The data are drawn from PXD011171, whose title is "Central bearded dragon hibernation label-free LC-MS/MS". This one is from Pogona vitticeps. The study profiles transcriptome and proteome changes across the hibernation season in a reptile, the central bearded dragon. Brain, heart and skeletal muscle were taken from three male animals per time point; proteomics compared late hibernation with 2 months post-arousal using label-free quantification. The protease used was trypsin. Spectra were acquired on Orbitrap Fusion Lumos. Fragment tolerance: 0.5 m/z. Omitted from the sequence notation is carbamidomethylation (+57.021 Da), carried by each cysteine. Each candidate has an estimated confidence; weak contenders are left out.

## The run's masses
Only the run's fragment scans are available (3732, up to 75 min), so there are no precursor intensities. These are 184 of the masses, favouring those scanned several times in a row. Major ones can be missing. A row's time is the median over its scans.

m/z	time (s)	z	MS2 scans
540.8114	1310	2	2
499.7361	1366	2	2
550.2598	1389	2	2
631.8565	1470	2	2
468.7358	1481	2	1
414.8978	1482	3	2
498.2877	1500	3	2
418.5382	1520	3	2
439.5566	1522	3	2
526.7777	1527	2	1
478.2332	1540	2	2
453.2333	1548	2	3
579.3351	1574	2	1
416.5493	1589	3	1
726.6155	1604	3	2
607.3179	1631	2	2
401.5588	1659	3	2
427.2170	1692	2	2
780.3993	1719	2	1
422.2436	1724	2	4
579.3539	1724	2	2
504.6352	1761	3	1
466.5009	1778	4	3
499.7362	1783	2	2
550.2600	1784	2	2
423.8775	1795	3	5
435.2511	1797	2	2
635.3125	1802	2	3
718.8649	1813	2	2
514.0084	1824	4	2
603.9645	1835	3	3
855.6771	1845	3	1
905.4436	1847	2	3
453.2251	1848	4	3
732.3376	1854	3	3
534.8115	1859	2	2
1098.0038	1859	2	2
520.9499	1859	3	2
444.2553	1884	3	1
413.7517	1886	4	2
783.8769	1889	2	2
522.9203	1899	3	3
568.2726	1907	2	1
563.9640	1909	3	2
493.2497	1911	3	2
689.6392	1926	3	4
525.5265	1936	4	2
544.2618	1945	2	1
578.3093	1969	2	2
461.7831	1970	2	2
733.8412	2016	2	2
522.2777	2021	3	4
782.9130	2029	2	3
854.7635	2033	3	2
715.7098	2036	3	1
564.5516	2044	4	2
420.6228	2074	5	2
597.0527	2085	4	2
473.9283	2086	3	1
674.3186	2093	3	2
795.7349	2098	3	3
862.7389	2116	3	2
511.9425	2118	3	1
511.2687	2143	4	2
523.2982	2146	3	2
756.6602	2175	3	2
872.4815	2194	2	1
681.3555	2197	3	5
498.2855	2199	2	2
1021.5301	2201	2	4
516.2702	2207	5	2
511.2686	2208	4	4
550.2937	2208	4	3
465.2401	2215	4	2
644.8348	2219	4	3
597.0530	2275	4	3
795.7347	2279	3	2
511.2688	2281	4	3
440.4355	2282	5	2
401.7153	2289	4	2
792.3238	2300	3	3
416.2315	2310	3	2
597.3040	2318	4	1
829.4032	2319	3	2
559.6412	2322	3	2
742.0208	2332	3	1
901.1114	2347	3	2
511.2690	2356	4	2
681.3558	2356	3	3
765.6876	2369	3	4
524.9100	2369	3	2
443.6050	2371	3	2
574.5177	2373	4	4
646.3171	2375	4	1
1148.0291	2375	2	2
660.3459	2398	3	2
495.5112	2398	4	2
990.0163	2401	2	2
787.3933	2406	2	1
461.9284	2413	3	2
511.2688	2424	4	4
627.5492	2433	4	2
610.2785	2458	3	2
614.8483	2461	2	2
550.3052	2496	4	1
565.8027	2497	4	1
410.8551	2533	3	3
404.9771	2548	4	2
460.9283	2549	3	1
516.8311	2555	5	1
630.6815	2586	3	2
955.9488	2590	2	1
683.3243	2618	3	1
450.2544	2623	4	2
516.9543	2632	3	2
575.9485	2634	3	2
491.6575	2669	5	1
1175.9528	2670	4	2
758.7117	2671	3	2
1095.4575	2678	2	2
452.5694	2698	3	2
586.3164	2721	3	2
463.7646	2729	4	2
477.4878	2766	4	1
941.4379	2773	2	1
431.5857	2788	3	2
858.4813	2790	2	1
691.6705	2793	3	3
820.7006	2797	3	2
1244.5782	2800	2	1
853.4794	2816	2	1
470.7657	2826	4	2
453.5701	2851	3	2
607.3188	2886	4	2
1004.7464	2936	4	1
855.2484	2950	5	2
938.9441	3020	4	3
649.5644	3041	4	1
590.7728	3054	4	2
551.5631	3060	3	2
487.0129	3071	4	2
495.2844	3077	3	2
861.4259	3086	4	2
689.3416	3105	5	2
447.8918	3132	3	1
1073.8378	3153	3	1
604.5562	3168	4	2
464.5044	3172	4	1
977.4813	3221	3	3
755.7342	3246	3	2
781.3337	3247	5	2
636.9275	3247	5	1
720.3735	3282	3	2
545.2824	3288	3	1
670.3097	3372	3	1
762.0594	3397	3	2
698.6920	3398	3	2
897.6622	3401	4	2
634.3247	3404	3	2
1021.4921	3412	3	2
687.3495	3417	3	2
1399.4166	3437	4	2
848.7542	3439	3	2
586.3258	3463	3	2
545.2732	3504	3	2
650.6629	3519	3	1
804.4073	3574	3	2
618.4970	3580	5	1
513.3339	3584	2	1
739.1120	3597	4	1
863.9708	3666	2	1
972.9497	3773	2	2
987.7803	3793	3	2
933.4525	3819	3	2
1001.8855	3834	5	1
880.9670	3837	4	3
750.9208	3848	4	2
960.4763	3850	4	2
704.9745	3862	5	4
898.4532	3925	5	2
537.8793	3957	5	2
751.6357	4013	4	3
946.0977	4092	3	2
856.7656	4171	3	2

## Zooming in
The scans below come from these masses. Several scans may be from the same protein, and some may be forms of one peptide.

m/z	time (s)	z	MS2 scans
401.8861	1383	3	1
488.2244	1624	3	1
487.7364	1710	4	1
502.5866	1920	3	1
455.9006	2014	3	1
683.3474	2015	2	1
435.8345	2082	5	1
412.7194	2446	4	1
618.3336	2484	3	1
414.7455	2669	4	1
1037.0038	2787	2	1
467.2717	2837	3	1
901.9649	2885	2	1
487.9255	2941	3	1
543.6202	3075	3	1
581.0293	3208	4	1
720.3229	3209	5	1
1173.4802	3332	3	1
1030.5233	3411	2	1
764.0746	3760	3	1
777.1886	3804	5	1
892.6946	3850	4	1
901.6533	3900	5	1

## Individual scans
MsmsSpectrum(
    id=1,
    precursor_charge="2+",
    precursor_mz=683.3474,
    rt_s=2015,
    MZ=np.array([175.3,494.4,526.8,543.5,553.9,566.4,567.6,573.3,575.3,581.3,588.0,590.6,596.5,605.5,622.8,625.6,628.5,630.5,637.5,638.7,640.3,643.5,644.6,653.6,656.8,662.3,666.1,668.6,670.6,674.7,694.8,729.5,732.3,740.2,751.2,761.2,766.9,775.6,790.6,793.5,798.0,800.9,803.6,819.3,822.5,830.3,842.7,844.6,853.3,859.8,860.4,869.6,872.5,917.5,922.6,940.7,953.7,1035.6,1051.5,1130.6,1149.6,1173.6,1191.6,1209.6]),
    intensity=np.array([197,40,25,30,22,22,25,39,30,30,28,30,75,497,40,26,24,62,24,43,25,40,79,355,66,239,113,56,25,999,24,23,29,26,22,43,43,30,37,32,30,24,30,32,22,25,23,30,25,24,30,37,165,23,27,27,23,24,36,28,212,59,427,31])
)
Proposed sequence: ASREEIGEYRR
Assignment confidence: strong
Source protein: Alpha-internexin (INA, A0A6J0TDK1)
Explained peaks:
y1 175.3
y3 494.4
y6 793.5
y7 922.6
b5 573.3
b8 872.5
b9 1035.6
b10 1191.6
y4-H2O 605.5
y5-H2O 662.3
y6-H2O 775.6
b10-H2O 1173.6
parent-H2O^2 674.7

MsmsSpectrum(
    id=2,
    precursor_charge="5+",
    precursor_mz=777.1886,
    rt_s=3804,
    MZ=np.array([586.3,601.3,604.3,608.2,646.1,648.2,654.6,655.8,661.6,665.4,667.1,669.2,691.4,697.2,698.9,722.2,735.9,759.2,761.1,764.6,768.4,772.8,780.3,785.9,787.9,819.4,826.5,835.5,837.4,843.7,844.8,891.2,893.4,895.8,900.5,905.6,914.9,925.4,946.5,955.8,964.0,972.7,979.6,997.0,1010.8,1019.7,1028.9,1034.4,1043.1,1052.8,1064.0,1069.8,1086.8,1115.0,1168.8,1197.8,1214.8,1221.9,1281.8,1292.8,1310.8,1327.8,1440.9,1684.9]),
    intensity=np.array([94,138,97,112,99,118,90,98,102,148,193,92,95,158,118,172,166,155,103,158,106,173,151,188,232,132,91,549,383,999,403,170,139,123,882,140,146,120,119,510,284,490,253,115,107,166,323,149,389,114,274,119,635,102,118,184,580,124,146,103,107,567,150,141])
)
Proposed sequence: DAKACVIHGTDLKDMTAEQIDEILQNHTEIVFAR
Assignment confidence: strong
Source protein: Sodium/potassium-transporting ATPase subunit alpha (ATP1A3, A0ABM5ETC5)
Explained peaks:
y7 835.5
y8 972.7
y9 1086.8
y10 1214.8
y10^2 608.2
y11 1327.8
y12 1440.9
y14 1684.9
y18^2 1064.0
y26^3 997.0
b11 1168.8
b12 1281.8
b17^2 914.9
b19^2 1043.1
b22^2 1221.9
y9-NH3 1069.8
y10-NH3 1197.8
y11-NH3 1310.8
b17-H2O^2 or y23^3 905.6

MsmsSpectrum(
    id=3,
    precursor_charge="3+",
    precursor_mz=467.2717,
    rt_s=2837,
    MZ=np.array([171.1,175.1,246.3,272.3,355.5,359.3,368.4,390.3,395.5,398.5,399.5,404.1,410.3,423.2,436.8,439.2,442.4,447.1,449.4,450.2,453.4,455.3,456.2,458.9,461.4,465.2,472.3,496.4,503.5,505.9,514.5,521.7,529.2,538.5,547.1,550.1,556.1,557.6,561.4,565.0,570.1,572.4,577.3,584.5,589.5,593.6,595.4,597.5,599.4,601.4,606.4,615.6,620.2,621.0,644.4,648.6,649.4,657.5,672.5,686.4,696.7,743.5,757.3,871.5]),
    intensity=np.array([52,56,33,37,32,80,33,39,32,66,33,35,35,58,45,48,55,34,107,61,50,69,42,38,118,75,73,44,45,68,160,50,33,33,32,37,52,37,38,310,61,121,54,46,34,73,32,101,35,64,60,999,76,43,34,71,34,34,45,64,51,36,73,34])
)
Proposed sequence: GLTTQRAAEILAR
Assignment confidence: very strong
Source protein: a variant or close relative of Sodium/potassium-transporting ATPase subunit alpha (ATP1A3, A0ABM5ETC5)
Explained peaks:
y1 175.1
y2 246.3
y3 359.3
y4 472.3
y5 601.4
y6 672.5
y7 743.5
y9^2 514.5
y10^2 565.0
y11^2 615.6
b2 171.1
b3 272.3
b6 657.5
parent-H2O^3 461.4

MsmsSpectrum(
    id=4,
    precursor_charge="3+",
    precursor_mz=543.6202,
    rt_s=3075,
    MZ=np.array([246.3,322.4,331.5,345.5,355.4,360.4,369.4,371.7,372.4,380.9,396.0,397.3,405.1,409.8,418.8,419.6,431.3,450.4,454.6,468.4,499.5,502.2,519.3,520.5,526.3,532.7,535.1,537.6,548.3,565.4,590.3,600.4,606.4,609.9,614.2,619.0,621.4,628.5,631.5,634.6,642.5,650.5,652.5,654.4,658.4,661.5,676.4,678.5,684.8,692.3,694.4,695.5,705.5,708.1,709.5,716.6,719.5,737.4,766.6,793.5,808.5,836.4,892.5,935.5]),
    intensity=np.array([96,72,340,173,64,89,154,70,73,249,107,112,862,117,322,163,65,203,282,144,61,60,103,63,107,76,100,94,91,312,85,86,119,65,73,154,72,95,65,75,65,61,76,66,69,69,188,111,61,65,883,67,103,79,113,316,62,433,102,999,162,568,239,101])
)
Proposed sequence: SKRFSMVVEDGFVK
Assignment confidence: very strong
Source protein: Peroxiredoxin-5 (PRDX5, A0A6J0UH51)
Explained peaks:
y2 246.3
y4 450.4
y5 565.4
y6 694.4
y7 793.5
y7^2 397.3
y8 892.5
b3 372.4
b4 519.3
b5 606.4
b6 737.4
b6^2 369.4
b7 836.4
b7^2 418.8
b8 935.5
b8^2 468.4
b10^2 590.3
b11^2 619.0
y5-NH3 548.3
y6-H2O 676.4
b6-H2O 719.5
b7-H2O^2 409.8
b11-H2O^2 609.9
y6 iso1 695.5

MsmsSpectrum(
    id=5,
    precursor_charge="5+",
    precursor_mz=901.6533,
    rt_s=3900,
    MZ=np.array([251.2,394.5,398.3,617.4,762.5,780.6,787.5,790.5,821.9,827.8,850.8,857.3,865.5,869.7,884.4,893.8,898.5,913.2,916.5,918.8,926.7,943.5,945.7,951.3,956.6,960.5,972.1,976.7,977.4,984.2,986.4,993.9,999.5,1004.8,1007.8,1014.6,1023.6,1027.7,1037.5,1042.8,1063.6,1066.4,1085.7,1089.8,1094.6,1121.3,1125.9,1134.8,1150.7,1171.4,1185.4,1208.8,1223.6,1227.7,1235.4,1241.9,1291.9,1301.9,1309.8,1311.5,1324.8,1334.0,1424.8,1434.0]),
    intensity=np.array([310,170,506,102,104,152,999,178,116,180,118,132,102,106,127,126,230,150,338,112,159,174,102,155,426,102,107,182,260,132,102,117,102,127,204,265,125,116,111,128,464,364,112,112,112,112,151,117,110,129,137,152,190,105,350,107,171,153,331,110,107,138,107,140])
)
Proposed sequence: IHFPLATYAPVISAEKAYHEQLSVAEITNSCFEPANQMVK
Assignment confidence: strong
Source protein: Tubulin alpha chain (TUBA4A, A0A6J0THA7)
Explained peaks:
y7 787.5
y7^2 394.5
y8 916.5
y9 1063.6
y10 1223.6
y12 1424.8
b2 251.2
b3 398.3
b7 780.6
b8 943.5
b9 1014.6
b22^3 827.8
b24^2 1334.0
b26^2 1434.0
b26^3 956.6
b7-H2O 762.5
b24-H2O^2 1324.8

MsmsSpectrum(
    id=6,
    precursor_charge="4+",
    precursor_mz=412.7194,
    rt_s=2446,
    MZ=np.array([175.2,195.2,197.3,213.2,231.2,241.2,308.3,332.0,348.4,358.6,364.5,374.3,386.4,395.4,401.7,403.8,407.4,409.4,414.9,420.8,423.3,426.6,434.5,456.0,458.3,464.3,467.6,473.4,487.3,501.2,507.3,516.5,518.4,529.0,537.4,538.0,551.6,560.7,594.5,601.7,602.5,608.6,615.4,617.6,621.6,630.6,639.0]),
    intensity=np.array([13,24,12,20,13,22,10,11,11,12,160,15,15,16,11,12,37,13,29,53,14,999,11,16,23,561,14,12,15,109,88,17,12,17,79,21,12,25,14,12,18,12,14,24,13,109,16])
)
Proposed sequence: EEIGEYRRQLQAR
Assignment confidence: very strong
Source protein: Alpha-internexin (INA, A0A6J0TDK1)
Explained peaks:
y8^3 364.5
y9^3 407.4
y10^3 426.6
y12^3 507.3
y12-H2O^3 501.2
b2-H2O 241.2
y7^2 or y11^3 464.3

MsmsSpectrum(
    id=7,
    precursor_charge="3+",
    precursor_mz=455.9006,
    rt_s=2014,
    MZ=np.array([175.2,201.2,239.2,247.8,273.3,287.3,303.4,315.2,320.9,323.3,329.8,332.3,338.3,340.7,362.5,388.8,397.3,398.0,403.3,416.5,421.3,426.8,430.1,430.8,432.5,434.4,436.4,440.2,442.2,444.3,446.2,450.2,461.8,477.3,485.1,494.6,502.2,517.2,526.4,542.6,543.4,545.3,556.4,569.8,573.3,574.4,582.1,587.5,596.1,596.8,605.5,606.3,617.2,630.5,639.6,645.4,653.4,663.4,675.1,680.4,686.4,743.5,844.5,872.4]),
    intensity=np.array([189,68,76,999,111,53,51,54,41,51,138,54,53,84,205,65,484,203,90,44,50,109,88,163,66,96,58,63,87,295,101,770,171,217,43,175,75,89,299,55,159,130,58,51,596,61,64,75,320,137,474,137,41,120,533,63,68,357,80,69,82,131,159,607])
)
Same neutral mass as scan 1, at another charge and at about the same time. Recurring here: that scan's b5, b8 and y1.
Proposed sequence: ASREEIGEYRR
Assignment confidence: very strong
Source protein: Alpha-internexin (INA, A0A6J0TDK1)
Explained peaks:
y1 175.2
y3^2 247.8
y5 680.4
y5^2 340.7
y6^2 397.3
y7^2 461.8
y8^2 526.4
y9^3 403.3
b3 315.2
b4 444.3
b5 573.3
b6 686.4
b7 743.5
b8 872.4
b10^2 596.8
y3-NH3 477.3
b5-NH3 556.4
parent-H2O^3 450.2
b5 iso1 574.4

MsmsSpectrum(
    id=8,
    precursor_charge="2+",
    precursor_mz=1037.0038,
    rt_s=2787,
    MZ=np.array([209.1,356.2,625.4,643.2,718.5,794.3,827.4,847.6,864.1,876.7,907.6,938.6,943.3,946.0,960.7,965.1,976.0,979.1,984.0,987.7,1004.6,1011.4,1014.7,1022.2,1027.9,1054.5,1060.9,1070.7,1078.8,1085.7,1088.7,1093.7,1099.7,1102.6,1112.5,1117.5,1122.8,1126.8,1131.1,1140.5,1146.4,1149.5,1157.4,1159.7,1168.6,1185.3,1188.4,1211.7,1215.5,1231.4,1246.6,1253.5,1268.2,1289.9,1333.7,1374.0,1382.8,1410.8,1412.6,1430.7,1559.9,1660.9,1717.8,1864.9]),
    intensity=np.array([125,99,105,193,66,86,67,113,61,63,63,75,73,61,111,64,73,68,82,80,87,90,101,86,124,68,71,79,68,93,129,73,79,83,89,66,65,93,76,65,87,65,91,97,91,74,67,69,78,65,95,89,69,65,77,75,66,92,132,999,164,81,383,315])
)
Proposed sequence: AHFGTEPSSAQIELASSQGR
Assignment confidence: very strong
Source protein: Reticulon (RTN4, A0ABM5FDJ8)
Explained peaks:
y7 718.5
y8 847.6
y9 960.7
y10 1088.7
y11 1159.7
y12 1246.6
y13 1333.7
y14 1430.7
y15 1559.9
y16 1660.9
y17 1717.8
y18 1864.9
b2 209.1
b3 356.2
b6 643.2
b8 827.4
y10-H2O 1070.7
y14-H2O 1412.6
b6-H2O 625.4
parent-H2O^2 1027.9

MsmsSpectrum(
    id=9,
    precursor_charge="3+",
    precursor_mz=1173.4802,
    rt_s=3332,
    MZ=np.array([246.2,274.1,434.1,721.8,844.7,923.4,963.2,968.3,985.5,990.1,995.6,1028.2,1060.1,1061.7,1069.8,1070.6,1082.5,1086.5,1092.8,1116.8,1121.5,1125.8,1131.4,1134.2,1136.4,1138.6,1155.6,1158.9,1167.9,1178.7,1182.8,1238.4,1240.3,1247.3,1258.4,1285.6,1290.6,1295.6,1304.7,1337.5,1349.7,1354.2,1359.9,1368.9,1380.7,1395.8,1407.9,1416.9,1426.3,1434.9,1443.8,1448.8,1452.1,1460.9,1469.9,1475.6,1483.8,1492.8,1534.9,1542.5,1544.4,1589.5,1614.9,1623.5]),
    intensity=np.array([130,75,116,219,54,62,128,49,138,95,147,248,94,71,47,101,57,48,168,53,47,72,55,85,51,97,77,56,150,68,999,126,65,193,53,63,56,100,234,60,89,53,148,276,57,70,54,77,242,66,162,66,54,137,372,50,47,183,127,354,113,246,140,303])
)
Proposed sequence: CLCFSDENEPQCCMMDNWRPCQPLKSR
Assignment confidence: very strong
Source protein: Carbonic anhydrase (LOC110086873, A0A6J0UUZ8)
Explained peaks:
y8 985.5
y11^2 721.8
y13^2 844.7
y15^2 990.1
y16^2 1069.8
y17^2 1134.2
y18^2 1182.8
y19^2 1247.3
y21^2 1368.9
y22^2 1426.3
y23^2 1469.9
y25^2 1623.5
y25^3 1082.5
b2 274.1
b3 434.1
b9 1155.6
b11 1380.7
a2 246.2
parent-H2O^3 1167.9

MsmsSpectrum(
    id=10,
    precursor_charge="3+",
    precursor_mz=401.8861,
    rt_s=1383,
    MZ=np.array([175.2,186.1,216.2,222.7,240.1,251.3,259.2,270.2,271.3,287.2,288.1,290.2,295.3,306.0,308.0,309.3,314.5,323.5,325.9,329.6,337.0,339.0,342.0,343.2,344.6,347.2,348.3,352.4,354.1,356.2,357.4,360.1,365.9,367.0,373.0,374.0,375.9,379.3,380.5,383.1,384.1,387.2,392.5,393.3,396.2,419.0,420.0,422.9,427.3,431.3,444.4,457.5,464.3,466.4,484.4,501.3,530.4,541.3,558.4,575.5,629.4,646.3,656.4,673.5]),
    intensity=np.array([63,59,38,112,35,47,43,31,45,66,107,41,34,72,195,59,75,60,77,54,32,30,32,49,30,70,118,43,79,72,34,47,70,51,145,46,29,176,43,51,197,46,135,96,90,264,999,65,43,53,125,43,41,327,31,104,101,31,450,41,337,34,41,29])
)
Proposed sequence: SGKSSKAGGPATR
Assignment confidence: very strong
Source protein: Neurosecretory protein VGF (VGF, A0A6J0TCD3)
Explained peaks:
y1 175.2
y3 347.2
y4 444.4
y4^2 222.7
y5 501.3
y6 558.4
y7 629.4
y8^2 379.3
y10^2 466.4
y11^2 530.4
y12^3 373.0
b6 575.5
b6^2 288.1
b7 646.3
parent-H2O^3 396.2

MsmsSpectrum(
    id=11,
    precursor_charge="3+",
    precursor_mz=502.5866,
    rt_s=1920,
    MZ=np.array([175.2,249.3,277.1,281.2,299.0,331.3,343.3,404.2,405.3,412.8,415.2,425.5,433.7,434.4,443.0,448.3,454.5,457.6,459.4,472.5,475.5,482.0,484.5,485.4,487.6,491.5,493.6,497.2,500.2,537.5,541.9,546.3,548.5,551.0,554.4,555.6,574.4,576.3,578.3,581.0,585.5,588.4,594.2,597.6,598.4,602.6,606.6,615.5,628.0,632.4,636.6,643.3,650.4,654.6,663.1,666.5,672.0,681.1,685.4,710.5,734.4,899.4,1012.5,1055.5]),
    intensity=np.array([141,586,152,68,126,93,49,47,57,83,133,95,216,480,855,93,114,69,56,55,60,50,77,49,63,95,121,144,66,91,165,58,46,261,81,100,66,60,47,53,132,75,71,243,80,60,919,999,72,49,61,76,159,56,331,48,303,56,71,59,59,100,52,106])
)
Proposed sequence: YIETDPANRDRR
Assignment confidence: strong
Source protein: Gelsolin (GSN, A0ABM5F7C1)
Explained peaks:
y1 175.2
y2 331.3
y7^2 443.0
y8^2 500.2
y9^2 551.0
y10^2 615.5
y11^2 672.0
y11^3 448.3
b2 277.1
b10^2 588.4
b11^2 666.5
y7-H2O^2 433.7
y8-H2O^2 491.5
y9-H2O^2 541.9
y11-H2O^2 663.1
a2 249.3

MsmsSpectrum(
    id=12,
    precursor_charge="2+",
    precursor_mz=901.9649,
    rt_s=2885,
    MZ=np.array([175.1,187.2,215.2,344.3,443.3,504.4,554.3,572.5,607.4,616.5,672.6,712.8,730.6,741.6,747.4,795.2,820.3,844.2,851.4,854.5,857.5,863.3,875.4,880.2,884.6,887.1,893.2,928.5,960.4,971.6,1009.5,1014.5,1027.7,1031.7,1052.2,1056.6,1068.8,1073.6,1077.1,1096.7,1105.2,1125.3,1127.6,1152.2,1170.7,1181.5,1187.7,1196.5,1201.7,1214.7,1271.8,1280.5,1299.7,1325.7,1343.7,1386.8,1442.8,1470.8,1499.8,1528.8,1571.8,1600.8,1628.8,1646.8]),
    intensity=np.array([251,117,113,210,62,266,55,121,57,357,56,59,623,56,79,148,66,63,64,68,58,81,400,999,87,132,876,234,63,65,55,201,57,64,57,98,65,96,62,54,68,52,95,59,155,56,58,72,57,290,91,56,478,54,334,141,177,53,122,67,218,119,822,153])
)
Proposed sequence: TLEVESLRGANESLER
Assignment confidence: very strong
Source protein: Alpha-internexin (INA, A0A6J0TDK1)
Explained peaks:
y1 175.1
y4 504.4
y6 747.4
y8 875.4
y9 1031.7
y11^2 616.5
y13^2 730.6
y14^2 795.2
b2 215.2
b3 344.3
b4 443.3
b5 572.5
b8 928.5
b10 1056.6
b11 1170.7
b12 1299.7
b13 1386.8
b14 1499.8
b15 1628.8
y8-H2O 857.5
y9-NH3 1014.5
y10-NH3 1127.6
y11-NH3 1214.7
y11-H2O^2 607.4
y12-NH3 1343.7
y13-NH3 1442.8
y14-NH3 1571.8
b5-H2O 554.3
a2 187.2
a15 1600.8
parent-H2O^2 893.2

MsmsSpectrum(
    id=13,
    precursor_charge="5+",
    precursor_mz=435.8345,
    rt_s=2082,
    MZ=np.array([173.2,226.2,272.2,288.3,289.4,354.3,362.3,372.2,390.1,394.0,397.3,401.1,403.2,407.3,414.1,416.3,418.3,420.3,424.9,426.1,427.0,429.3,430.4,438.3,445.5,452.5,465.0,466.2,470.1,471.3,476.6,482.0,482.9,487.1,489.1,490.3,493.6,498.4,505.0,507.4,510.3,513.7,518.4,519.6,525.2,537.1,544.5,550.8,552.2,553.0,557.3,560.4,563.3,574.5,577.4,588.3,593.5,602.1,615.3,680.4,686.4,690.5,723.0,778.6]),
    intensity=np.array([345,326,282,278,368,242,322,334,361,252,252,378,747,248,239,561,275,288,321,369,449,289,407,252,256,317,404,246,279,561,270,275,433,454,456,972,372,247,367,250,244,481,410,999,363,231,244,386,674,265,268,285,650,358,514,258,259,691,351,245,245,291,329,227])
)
Proposed sequence: QCTVLENKPKESALSKSQK
Assignment confidence: very strong
Source protein: Protein phosphatase 1 regulatory subunit 1B (PPP1R1B, A0A6J0U2M2)
Explained peaks:
y3 362.3
y4 490.3
y5 577.4
y6 690.5
y13^2 723.0
b3 390.1
b4 or y9^2 489.1
y11^2 or b5 602.1

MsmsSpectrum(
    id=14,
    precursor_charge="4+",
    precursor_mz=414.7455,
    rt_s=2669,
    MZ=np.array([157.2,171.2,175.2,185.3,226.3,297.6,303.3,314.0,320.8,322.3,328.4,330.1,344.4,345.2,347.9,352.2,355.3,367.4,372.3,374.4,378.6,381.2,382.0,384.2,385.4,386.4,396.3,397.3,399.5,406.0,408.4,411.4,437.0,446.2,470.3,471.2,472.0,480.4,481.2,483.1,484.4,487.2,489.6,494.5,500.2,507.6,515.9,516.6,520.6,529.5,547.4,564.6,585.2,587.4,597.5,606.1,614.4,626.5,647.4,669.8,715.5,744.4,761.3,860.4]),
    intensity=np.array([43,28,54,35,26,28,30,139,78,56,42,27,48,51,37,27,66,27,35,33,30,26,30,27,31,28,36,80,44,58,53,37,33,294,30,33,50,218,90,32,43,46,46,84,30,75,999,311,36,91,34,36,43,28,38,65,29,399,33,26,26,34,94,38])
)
Proposed sequence: AVFKGGQENVPILKR
Assignment confidence: very strong
Source protein: Sodium/potassium-transporting ATPase subunit alpha (ATP1A3, A0ABM5ETC5)
Explained peaks:
y1 175.2
y2 303.3
y4 529.5
y5 626.5
y5^2 314.0
b2 171.2
b4 446.2
b10^2 515.9

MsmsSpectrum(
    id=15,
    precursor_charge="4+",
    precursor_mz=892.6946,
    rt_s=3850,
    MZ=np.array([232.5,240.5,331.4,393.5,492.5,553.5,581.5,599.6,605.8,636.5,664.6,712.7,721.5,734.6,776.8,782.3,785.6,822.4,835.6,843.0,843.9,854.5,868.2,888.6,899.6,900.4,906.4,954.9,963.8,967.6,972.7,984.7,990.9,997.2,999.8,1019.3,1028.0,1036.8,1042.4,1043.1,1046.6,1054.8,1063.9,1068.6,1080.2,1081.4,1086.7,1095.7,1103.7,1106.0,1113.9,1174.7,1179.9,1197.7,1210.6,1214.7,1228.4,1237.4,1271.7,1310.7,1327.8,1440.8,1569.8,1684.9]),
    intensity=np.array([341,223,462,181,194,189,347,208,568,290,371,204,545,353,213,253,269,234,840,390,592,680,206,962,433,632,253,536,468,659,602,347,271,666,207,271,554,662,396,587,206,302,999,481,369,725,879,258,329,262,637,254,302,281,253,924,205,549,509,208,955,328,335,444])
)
Against scan 2, this peptide measures about 314.16 Da lighter. Shared peaks include scan 2's y7, y8, y9, y10, y11, y12, y14 and y18^2. Shifted by that mass: scan 2's b11 to 854.5 (b8 here), b12 to 967.6 (b9 here).
Proposed sequence: ACVIHGTDLKDMTAEQIDEILQNHTEIVFAR
Assignment confidence: very strong
Source protein: Sodium/potassium-transporting ATPase subunit alpha (ATP1A3, A0ABM5ETC5)
Explained peaks:
y3 393.5
y4 492.5
y6 734.6
y7 835.6
y8 972.7
y9 1086.7
y10 1214.7
y11 1327.8
y11^2 664.6
y12 1440.8
y13 1569.8
y14 1684.9
y15^2 899.6
y16^2 963.8
y17^2 1028.0
y18^2 1063.9
y19^2 1113.9
y20^2 1179.9
y21^2 1237.4
y22^3 868.2
y27^3 1042.4
y28^3 1080.2
b5 581.5
b8 854.5
b9 967.6
b10 1095.7
b11 1210.6
b18^2 999.8
y10-NH3 1197.7
y11-NH3 1310.7
y17-H2O^2 1019.3
y21-H2O^2 1228.4
y13^2 or b21^3 785.6
b15^2 or b22-H2O^3 822.4
parent-H2O^4 888.6

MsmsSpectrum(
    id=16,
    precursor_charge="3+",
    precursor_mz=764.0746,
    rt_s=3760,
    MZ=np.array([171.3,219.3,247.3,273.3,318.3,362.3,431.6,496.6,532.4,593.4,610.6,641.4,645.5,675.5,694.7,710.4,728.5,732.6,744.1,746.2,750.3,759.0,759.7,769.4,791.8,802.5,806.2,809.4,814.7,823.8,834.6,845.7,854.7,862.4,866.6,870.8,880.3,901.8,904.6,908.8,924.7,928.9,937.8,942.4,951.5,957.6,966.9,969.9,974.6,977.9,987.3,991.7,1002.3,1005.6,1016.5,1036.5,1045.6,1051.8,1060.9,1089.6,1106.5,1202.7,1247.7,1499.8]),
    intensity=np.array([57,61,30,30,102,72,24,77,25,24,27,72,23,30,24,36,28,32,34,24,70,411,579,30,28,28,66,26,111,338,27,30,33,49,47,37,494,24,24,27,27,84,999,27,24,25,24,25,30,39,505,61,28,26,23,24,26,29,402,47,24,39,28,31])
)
Proposed sequence: AVFVDLEPTVIDEIRTGPYR
Assignment confidence: very strong
Source protein: Tubulin alpha chain (TUBA4A, A0A6J0THA7)
Explained peaks:
y5 593.4
y8 991.7
y10^2 610.6
y12^2 710.4
y13^2 759.0
y14^2 823.8
y15^2 880.3
y16^2 937.8
y17^2 987.3
y18^2 1060.9
b2 171.3
b3 318.3
b5 532.4
b6 645.5
y8-NH3 974.6
y9-NH3 1089.6
y14-H2O^2 814.7
b17^2 or y16-H2O^2 928.9

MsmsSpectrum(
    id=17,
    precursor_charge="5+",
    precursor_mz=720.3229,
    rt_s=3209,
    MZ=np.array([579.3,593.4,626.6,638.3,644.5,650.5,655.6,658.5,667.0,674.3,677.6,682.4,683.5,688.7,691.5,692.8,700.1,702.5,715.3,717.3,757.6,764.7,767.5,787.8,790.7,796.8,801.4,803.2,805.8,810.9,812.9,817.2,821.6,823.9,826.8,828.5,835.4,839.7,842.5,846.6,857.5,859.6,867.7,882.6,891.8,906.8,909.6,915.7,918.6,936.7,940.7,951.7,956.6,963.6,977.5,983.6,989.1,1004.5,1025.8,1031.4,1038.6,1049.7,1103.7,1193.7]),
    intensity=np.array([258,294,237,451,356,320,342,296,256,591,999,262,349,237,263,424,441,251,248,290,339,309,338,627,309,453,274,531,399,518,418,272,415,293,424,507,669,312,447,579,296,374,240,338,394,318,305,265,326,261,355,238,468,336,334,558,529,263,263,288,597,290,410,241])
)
Proposed sequence: NNEHYECTHYPSHLEYMKAPDAMEKAVYLG
Assignment confidence: strong
Source protein: Catechol O-methyltransferase (COMT, A0A6J0UPE0)
Explained peaks:
y6 650.5
y11 1193.7
b9^2 593.4
b15^2 956.6
b17^2 1103.7
b8-NH3 1031.4

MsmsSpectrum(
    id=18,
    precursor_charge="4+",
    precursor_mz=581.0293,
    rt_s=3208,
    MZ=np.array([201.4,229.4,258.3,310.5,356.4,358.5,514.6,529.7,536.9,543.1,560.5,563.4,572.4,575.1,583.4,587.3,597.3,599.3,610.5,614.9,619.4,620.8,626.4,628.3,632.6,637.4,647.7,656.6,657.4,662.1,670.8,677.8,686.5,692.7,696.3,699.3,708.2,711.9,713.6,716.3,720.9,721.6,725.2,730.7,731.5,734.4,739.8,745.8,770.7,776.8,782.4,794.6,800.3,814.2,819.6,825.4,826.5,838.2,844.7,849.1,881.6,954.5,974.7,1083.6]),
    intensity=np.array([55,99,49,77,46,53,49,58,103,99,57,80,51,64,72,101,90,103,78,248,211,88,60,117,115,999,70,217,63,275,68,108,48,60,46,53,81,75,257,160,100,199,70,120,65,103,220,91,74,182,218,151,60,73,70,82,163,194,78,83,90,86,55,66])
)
Proposed sequence: MDKNASSFEDIEKLSSTYQK
Assignment confidence: very strong
Source protein: Src substrate cortactin isoform X1 (CTTN, A0ABM5F9F7)
Explained peaks:
y5 626.4
y6 713.6
y7 826.5
y8 954.5
y9 1083.6
y11^2 656.6
y12^2 720.9
y13^2 794.6
y14^2 838.2
y15^2 881.6
b7 734.4
b10^2 563.4
y6-NH3 696.3
b7-H2O 716.3

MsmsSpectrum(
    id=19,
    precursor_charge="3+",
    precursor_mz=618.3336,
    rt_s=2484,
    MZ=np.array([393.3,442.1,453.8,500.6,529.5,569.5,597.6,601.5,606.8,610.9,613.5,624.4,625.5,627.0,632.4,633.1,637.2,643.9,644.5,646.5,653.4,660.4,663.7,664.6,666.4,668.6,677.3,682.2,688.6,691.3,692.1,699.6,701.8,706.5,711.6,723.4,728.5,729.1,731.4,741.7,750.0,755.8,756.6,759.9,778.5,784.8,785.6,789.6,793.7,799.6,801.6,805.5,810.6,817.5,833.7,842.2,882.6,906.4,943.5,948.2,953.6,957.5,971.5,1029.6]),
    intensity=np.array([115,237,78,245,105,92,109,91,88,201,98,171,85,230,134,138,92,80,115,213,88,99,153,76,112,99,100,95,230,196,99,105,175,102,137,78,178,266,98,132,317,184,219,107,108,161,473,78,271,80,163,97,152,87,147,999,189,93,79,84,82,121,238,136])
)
Proposed sequence: AVNLENRSSPPPIRTTT
Assignment confidence: very strong
Source protein: Protein phosphatase 1 regulatory subunit 1B (PPP1R1B, A0A6J0U2M2)
Explained peaks:
y7 785.6
y8 882.6
y8^2 442.1
y11^2 606.8
y13^2 728.5
y15^2 842.2
b9 971.5
b6-NH3 624.4
y6 or b13^2 688.6
b6-NH3 iso1 625.5

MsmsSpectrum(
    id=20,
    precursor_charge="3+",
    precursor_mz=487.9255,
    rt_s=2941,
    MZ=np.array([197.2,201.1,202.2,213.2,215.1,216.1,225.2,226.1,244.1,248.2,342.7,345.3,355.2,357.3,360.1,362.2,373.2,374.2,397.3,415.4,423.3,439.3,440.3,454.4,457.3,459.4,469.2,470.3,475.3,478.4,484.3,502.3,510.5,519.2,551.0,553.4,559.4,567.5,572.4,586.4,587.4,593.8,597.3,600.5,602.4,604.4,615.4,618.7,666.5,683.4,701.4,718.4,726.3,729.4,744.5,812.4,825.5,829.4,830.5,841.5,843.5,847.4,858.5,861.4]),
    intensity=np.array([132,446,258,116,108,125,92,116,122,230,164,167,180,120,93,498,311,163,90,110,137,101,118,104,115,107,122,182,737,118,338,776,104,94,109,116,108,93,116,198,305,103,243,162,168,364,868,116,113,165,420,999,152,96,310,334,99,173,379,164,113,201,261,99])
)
Proposed sequence: KLMELENELNTK
Assignment confidence: very strong
Source protein: Afadin isoform X1 (AFDN, A0A6J0UT90)
Explained peaks:
y2 248.2
y3 362.2
y4 475.3
y5 604.4
y6 718.4
y7 847.4
b3 373.2
b4 502.3
b5 615.4
b6 744.5
b7 858.5
b9^2 551.0
y4-H2O 457.3
y5-H2O 586.4
b2-NH3 225.2
b3-H2O 355.2
b4-H2O 484.3
b5-H2O 597.3
a3 345.3

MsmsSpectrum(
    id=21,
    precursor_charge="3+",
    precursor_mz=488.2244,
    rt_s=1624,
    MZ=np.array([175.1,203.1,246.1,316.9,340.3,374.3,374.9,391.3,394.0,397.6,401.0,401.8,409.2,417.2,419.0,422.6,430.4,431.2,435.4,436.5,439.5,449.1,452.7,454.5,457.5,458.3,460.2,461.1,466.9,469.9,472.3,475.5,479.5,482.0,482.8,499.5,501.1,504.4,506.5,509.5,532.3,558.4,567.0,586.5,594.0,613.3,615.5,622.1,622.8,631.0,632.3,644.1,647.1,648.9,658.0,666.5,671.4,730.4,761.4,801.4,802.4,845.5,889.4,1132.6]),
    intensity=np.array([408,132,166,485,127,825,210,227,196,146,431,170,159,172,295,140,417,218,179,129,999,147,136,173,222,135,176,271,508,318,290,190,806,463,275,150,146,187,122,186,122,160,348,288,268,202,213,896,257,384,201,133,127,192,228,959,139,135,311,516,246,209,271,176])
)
Proposed sequence: MAQDKQEQEEAR
Assignment confidence: very strong
Source protein: Src substrate cortactin isoform X1 (CTTN, A0ABM5F9F7)
Explained peaks:
y1 175.1
y2 246.1
y4 504.4
y5 632.3
y5^2 316.9
y6 761.4
y7 889.4
y8^2 509.5
y9 1132.6
y9^2 567.0
y10^2 631.0
y11^2 666.5
b2 203.1

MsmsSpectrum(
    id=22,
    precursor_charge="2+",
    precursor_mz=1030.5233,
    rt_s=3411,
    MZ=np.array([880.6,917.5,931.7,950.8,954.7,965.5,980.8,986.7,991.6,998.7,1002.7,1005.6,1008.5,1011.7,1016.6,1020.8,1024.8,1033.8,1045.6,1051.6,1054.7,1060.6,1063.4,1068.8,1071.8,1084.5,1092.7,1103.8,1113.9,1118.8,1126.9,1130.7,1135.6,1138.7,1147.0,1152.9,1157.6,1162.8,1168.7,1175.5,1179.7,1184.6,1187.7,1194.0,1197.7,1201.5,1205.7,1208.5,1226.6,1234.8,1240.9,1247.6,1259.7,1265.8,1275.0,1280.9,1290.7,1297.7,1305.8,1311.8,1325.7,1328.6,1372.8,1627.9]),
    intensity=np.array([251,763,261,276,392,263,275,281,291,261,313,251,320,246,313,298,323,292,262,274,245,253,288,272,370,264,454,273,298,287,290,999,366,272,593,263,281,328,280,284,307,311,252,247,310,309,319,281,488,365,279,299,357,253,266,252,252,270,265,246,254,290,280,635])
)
Proposed sequence: SMDVPGTLEPPLLEDYKR
Assignment confidence: strong
Source protein: Protein FAM171A2 isoform X1 (FAM171A2, A0A6J0U2Y1)
Explained peaks:
y8 1033.8
y9 1130.7
y10 1259.7
y11 1372.8
y14 1627.9

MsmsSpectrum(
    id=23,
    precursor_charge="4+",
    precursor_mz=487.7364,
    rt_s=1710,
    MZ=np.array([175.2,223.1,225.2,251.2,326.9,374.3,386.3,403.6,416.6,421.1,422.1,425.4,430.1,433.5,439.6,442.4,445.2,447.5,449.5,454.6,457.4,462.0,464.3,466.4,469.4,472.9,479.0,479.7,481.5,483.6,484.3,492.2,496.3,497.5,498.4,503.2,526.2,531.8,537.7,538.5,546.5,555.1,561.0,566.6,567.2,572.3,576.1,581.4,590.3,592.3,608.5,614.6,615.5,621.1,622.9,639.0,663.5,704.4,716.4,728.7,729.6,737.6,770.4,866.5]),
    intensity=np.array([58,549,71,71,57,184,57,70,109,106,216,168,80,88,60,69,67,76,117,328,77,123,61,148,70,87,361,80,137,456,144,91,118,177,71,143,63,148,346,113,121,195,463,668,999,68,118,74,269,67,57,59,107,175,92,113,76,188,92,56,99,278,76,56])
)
Proposed sequence: SYSHQRVEEKNSEAQR
Assignment confidence: very strong
Source protein: Protein FAM171A2 isoform X1 (FAM171A2, A0A6J0U2Y1)
Explained peaks:
y1 175.2
y3 374.3
y4 503.2
y5 590.3
y6 704.4
y8^2 481.5
y11^3 449.5
y12^2 737.6
y12^3 492.2
y13^3 537.7
y15^3 621.1
b2 251.2
b10^2 622.9
y5-H2O 572.3
a2 223.1
parent-H2O^4 483.6

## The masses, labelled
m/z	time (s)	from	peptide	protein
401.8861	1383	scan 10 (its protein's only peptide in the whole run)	SGKSSKAGGPATR	VGF (rests on one peptide)
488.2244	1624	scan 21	MAQDKQEQEEAR	CTTN
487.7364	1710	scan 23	SYSHQRVEEKNSEAQR	FAM171A2
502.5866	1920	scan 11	YIETDPANRDRR	GSN
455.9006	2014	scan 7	ASREEIGEYRR	INA
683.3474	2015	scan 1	ASREEIGEYRR	INA
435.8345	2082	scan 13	QCTVLENKPKESALSKSQK	PPP1R1B
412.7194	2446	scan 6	EEIGEYRRQLQAR	INA
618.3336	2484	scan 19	AVNLENRSSPPPIRTTT	PPP1R1B
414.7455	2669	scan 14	AVFKGGQENVPILKR	ATP1A3
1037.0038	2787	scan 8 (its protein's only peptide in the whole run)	AHFGTEPSSAQIELASSQGR	RTN4 (rests on one peptide)
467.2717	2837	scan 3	GLTTQRAAEILAR	a variant or close relative of ATP1A3
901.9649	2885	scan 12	TLEVESLRGANESLER	INA
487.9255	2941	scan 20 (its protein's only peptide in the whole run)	KLMELENELNTK	AFDN (rests on one peptide)
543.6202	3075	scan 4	SKRFSMVVEDGFVK	PRDX5
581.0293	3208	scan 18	MDKNASSFEDIEKLSSTYQK	CTTN
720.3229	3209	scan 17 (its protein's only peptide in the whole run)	NNEHYECTHYPSHLEYMKAPDAMEKAVYLG	COMT (rests on one peptide)
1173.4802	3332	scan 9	CLCFSDENEPQCCMMDNWRPCQPLKSR	Carbonic anhydrase (A0A6J0UUZ8)
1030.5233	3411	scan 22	SMDVPGTLEPPLLEDYKR	FAM171A2
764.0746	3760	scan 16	AVFVDLEPTVIDEIRTGPYR	TUBA4A
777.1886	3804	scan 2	DAKACVIHGTDLKDMTAEQIDEILQNHTEIVFAR	ATP1A3
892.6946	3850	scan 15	ACVIHGTDLKDMTAEQIDEILQNHTEIVFAR	ATP1A3
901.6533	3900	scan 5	IHFPLATYAPVISAEKAYHEQLSVAEITNSCFEPANQMVK	TUBA4A

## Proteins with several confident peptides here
- Scans 1, 6, 7 and 12: 3 peptides of Alpha-internexin (INA, A0A6J0TDK1). These scans cover residues 289-320 of its 478 residues.
- Scans 2, 3, 14 and 15: 4 peptides of Sodium/potassium-transporting ATPase subunit alpha (ATP1A3, A0ABM5ETC5) or of its close relatives.
- Scans 5 and 16: 2 peptides of Tubulin alpha chain (TUBA4A, A0A6J0THA7). These scans cover residues 65-84 and 265-304 of its 448 residues.
- Scans 13 and 19: 2 peptides of Protein phosphatase 1 regulatory subunit 1B (PPP1R1B, A0A6J0U2M2). These scans cover residues 152-170 and 240-256 of its 256 residues.
- Scans 18 and 21: 2 peptides of Src substrate cortactin isoform X1 (CTTN, A0ABM5F9F7). These scans cover residues 316-335 and 376-387 of its 550 residues.
- Scans 22 and 23: 2 peptides of Protein FAM171A2 isoform X1 (FAM171A2, A0A6J0U2Y1). These scans cover residues 458-491 of its 856 residues.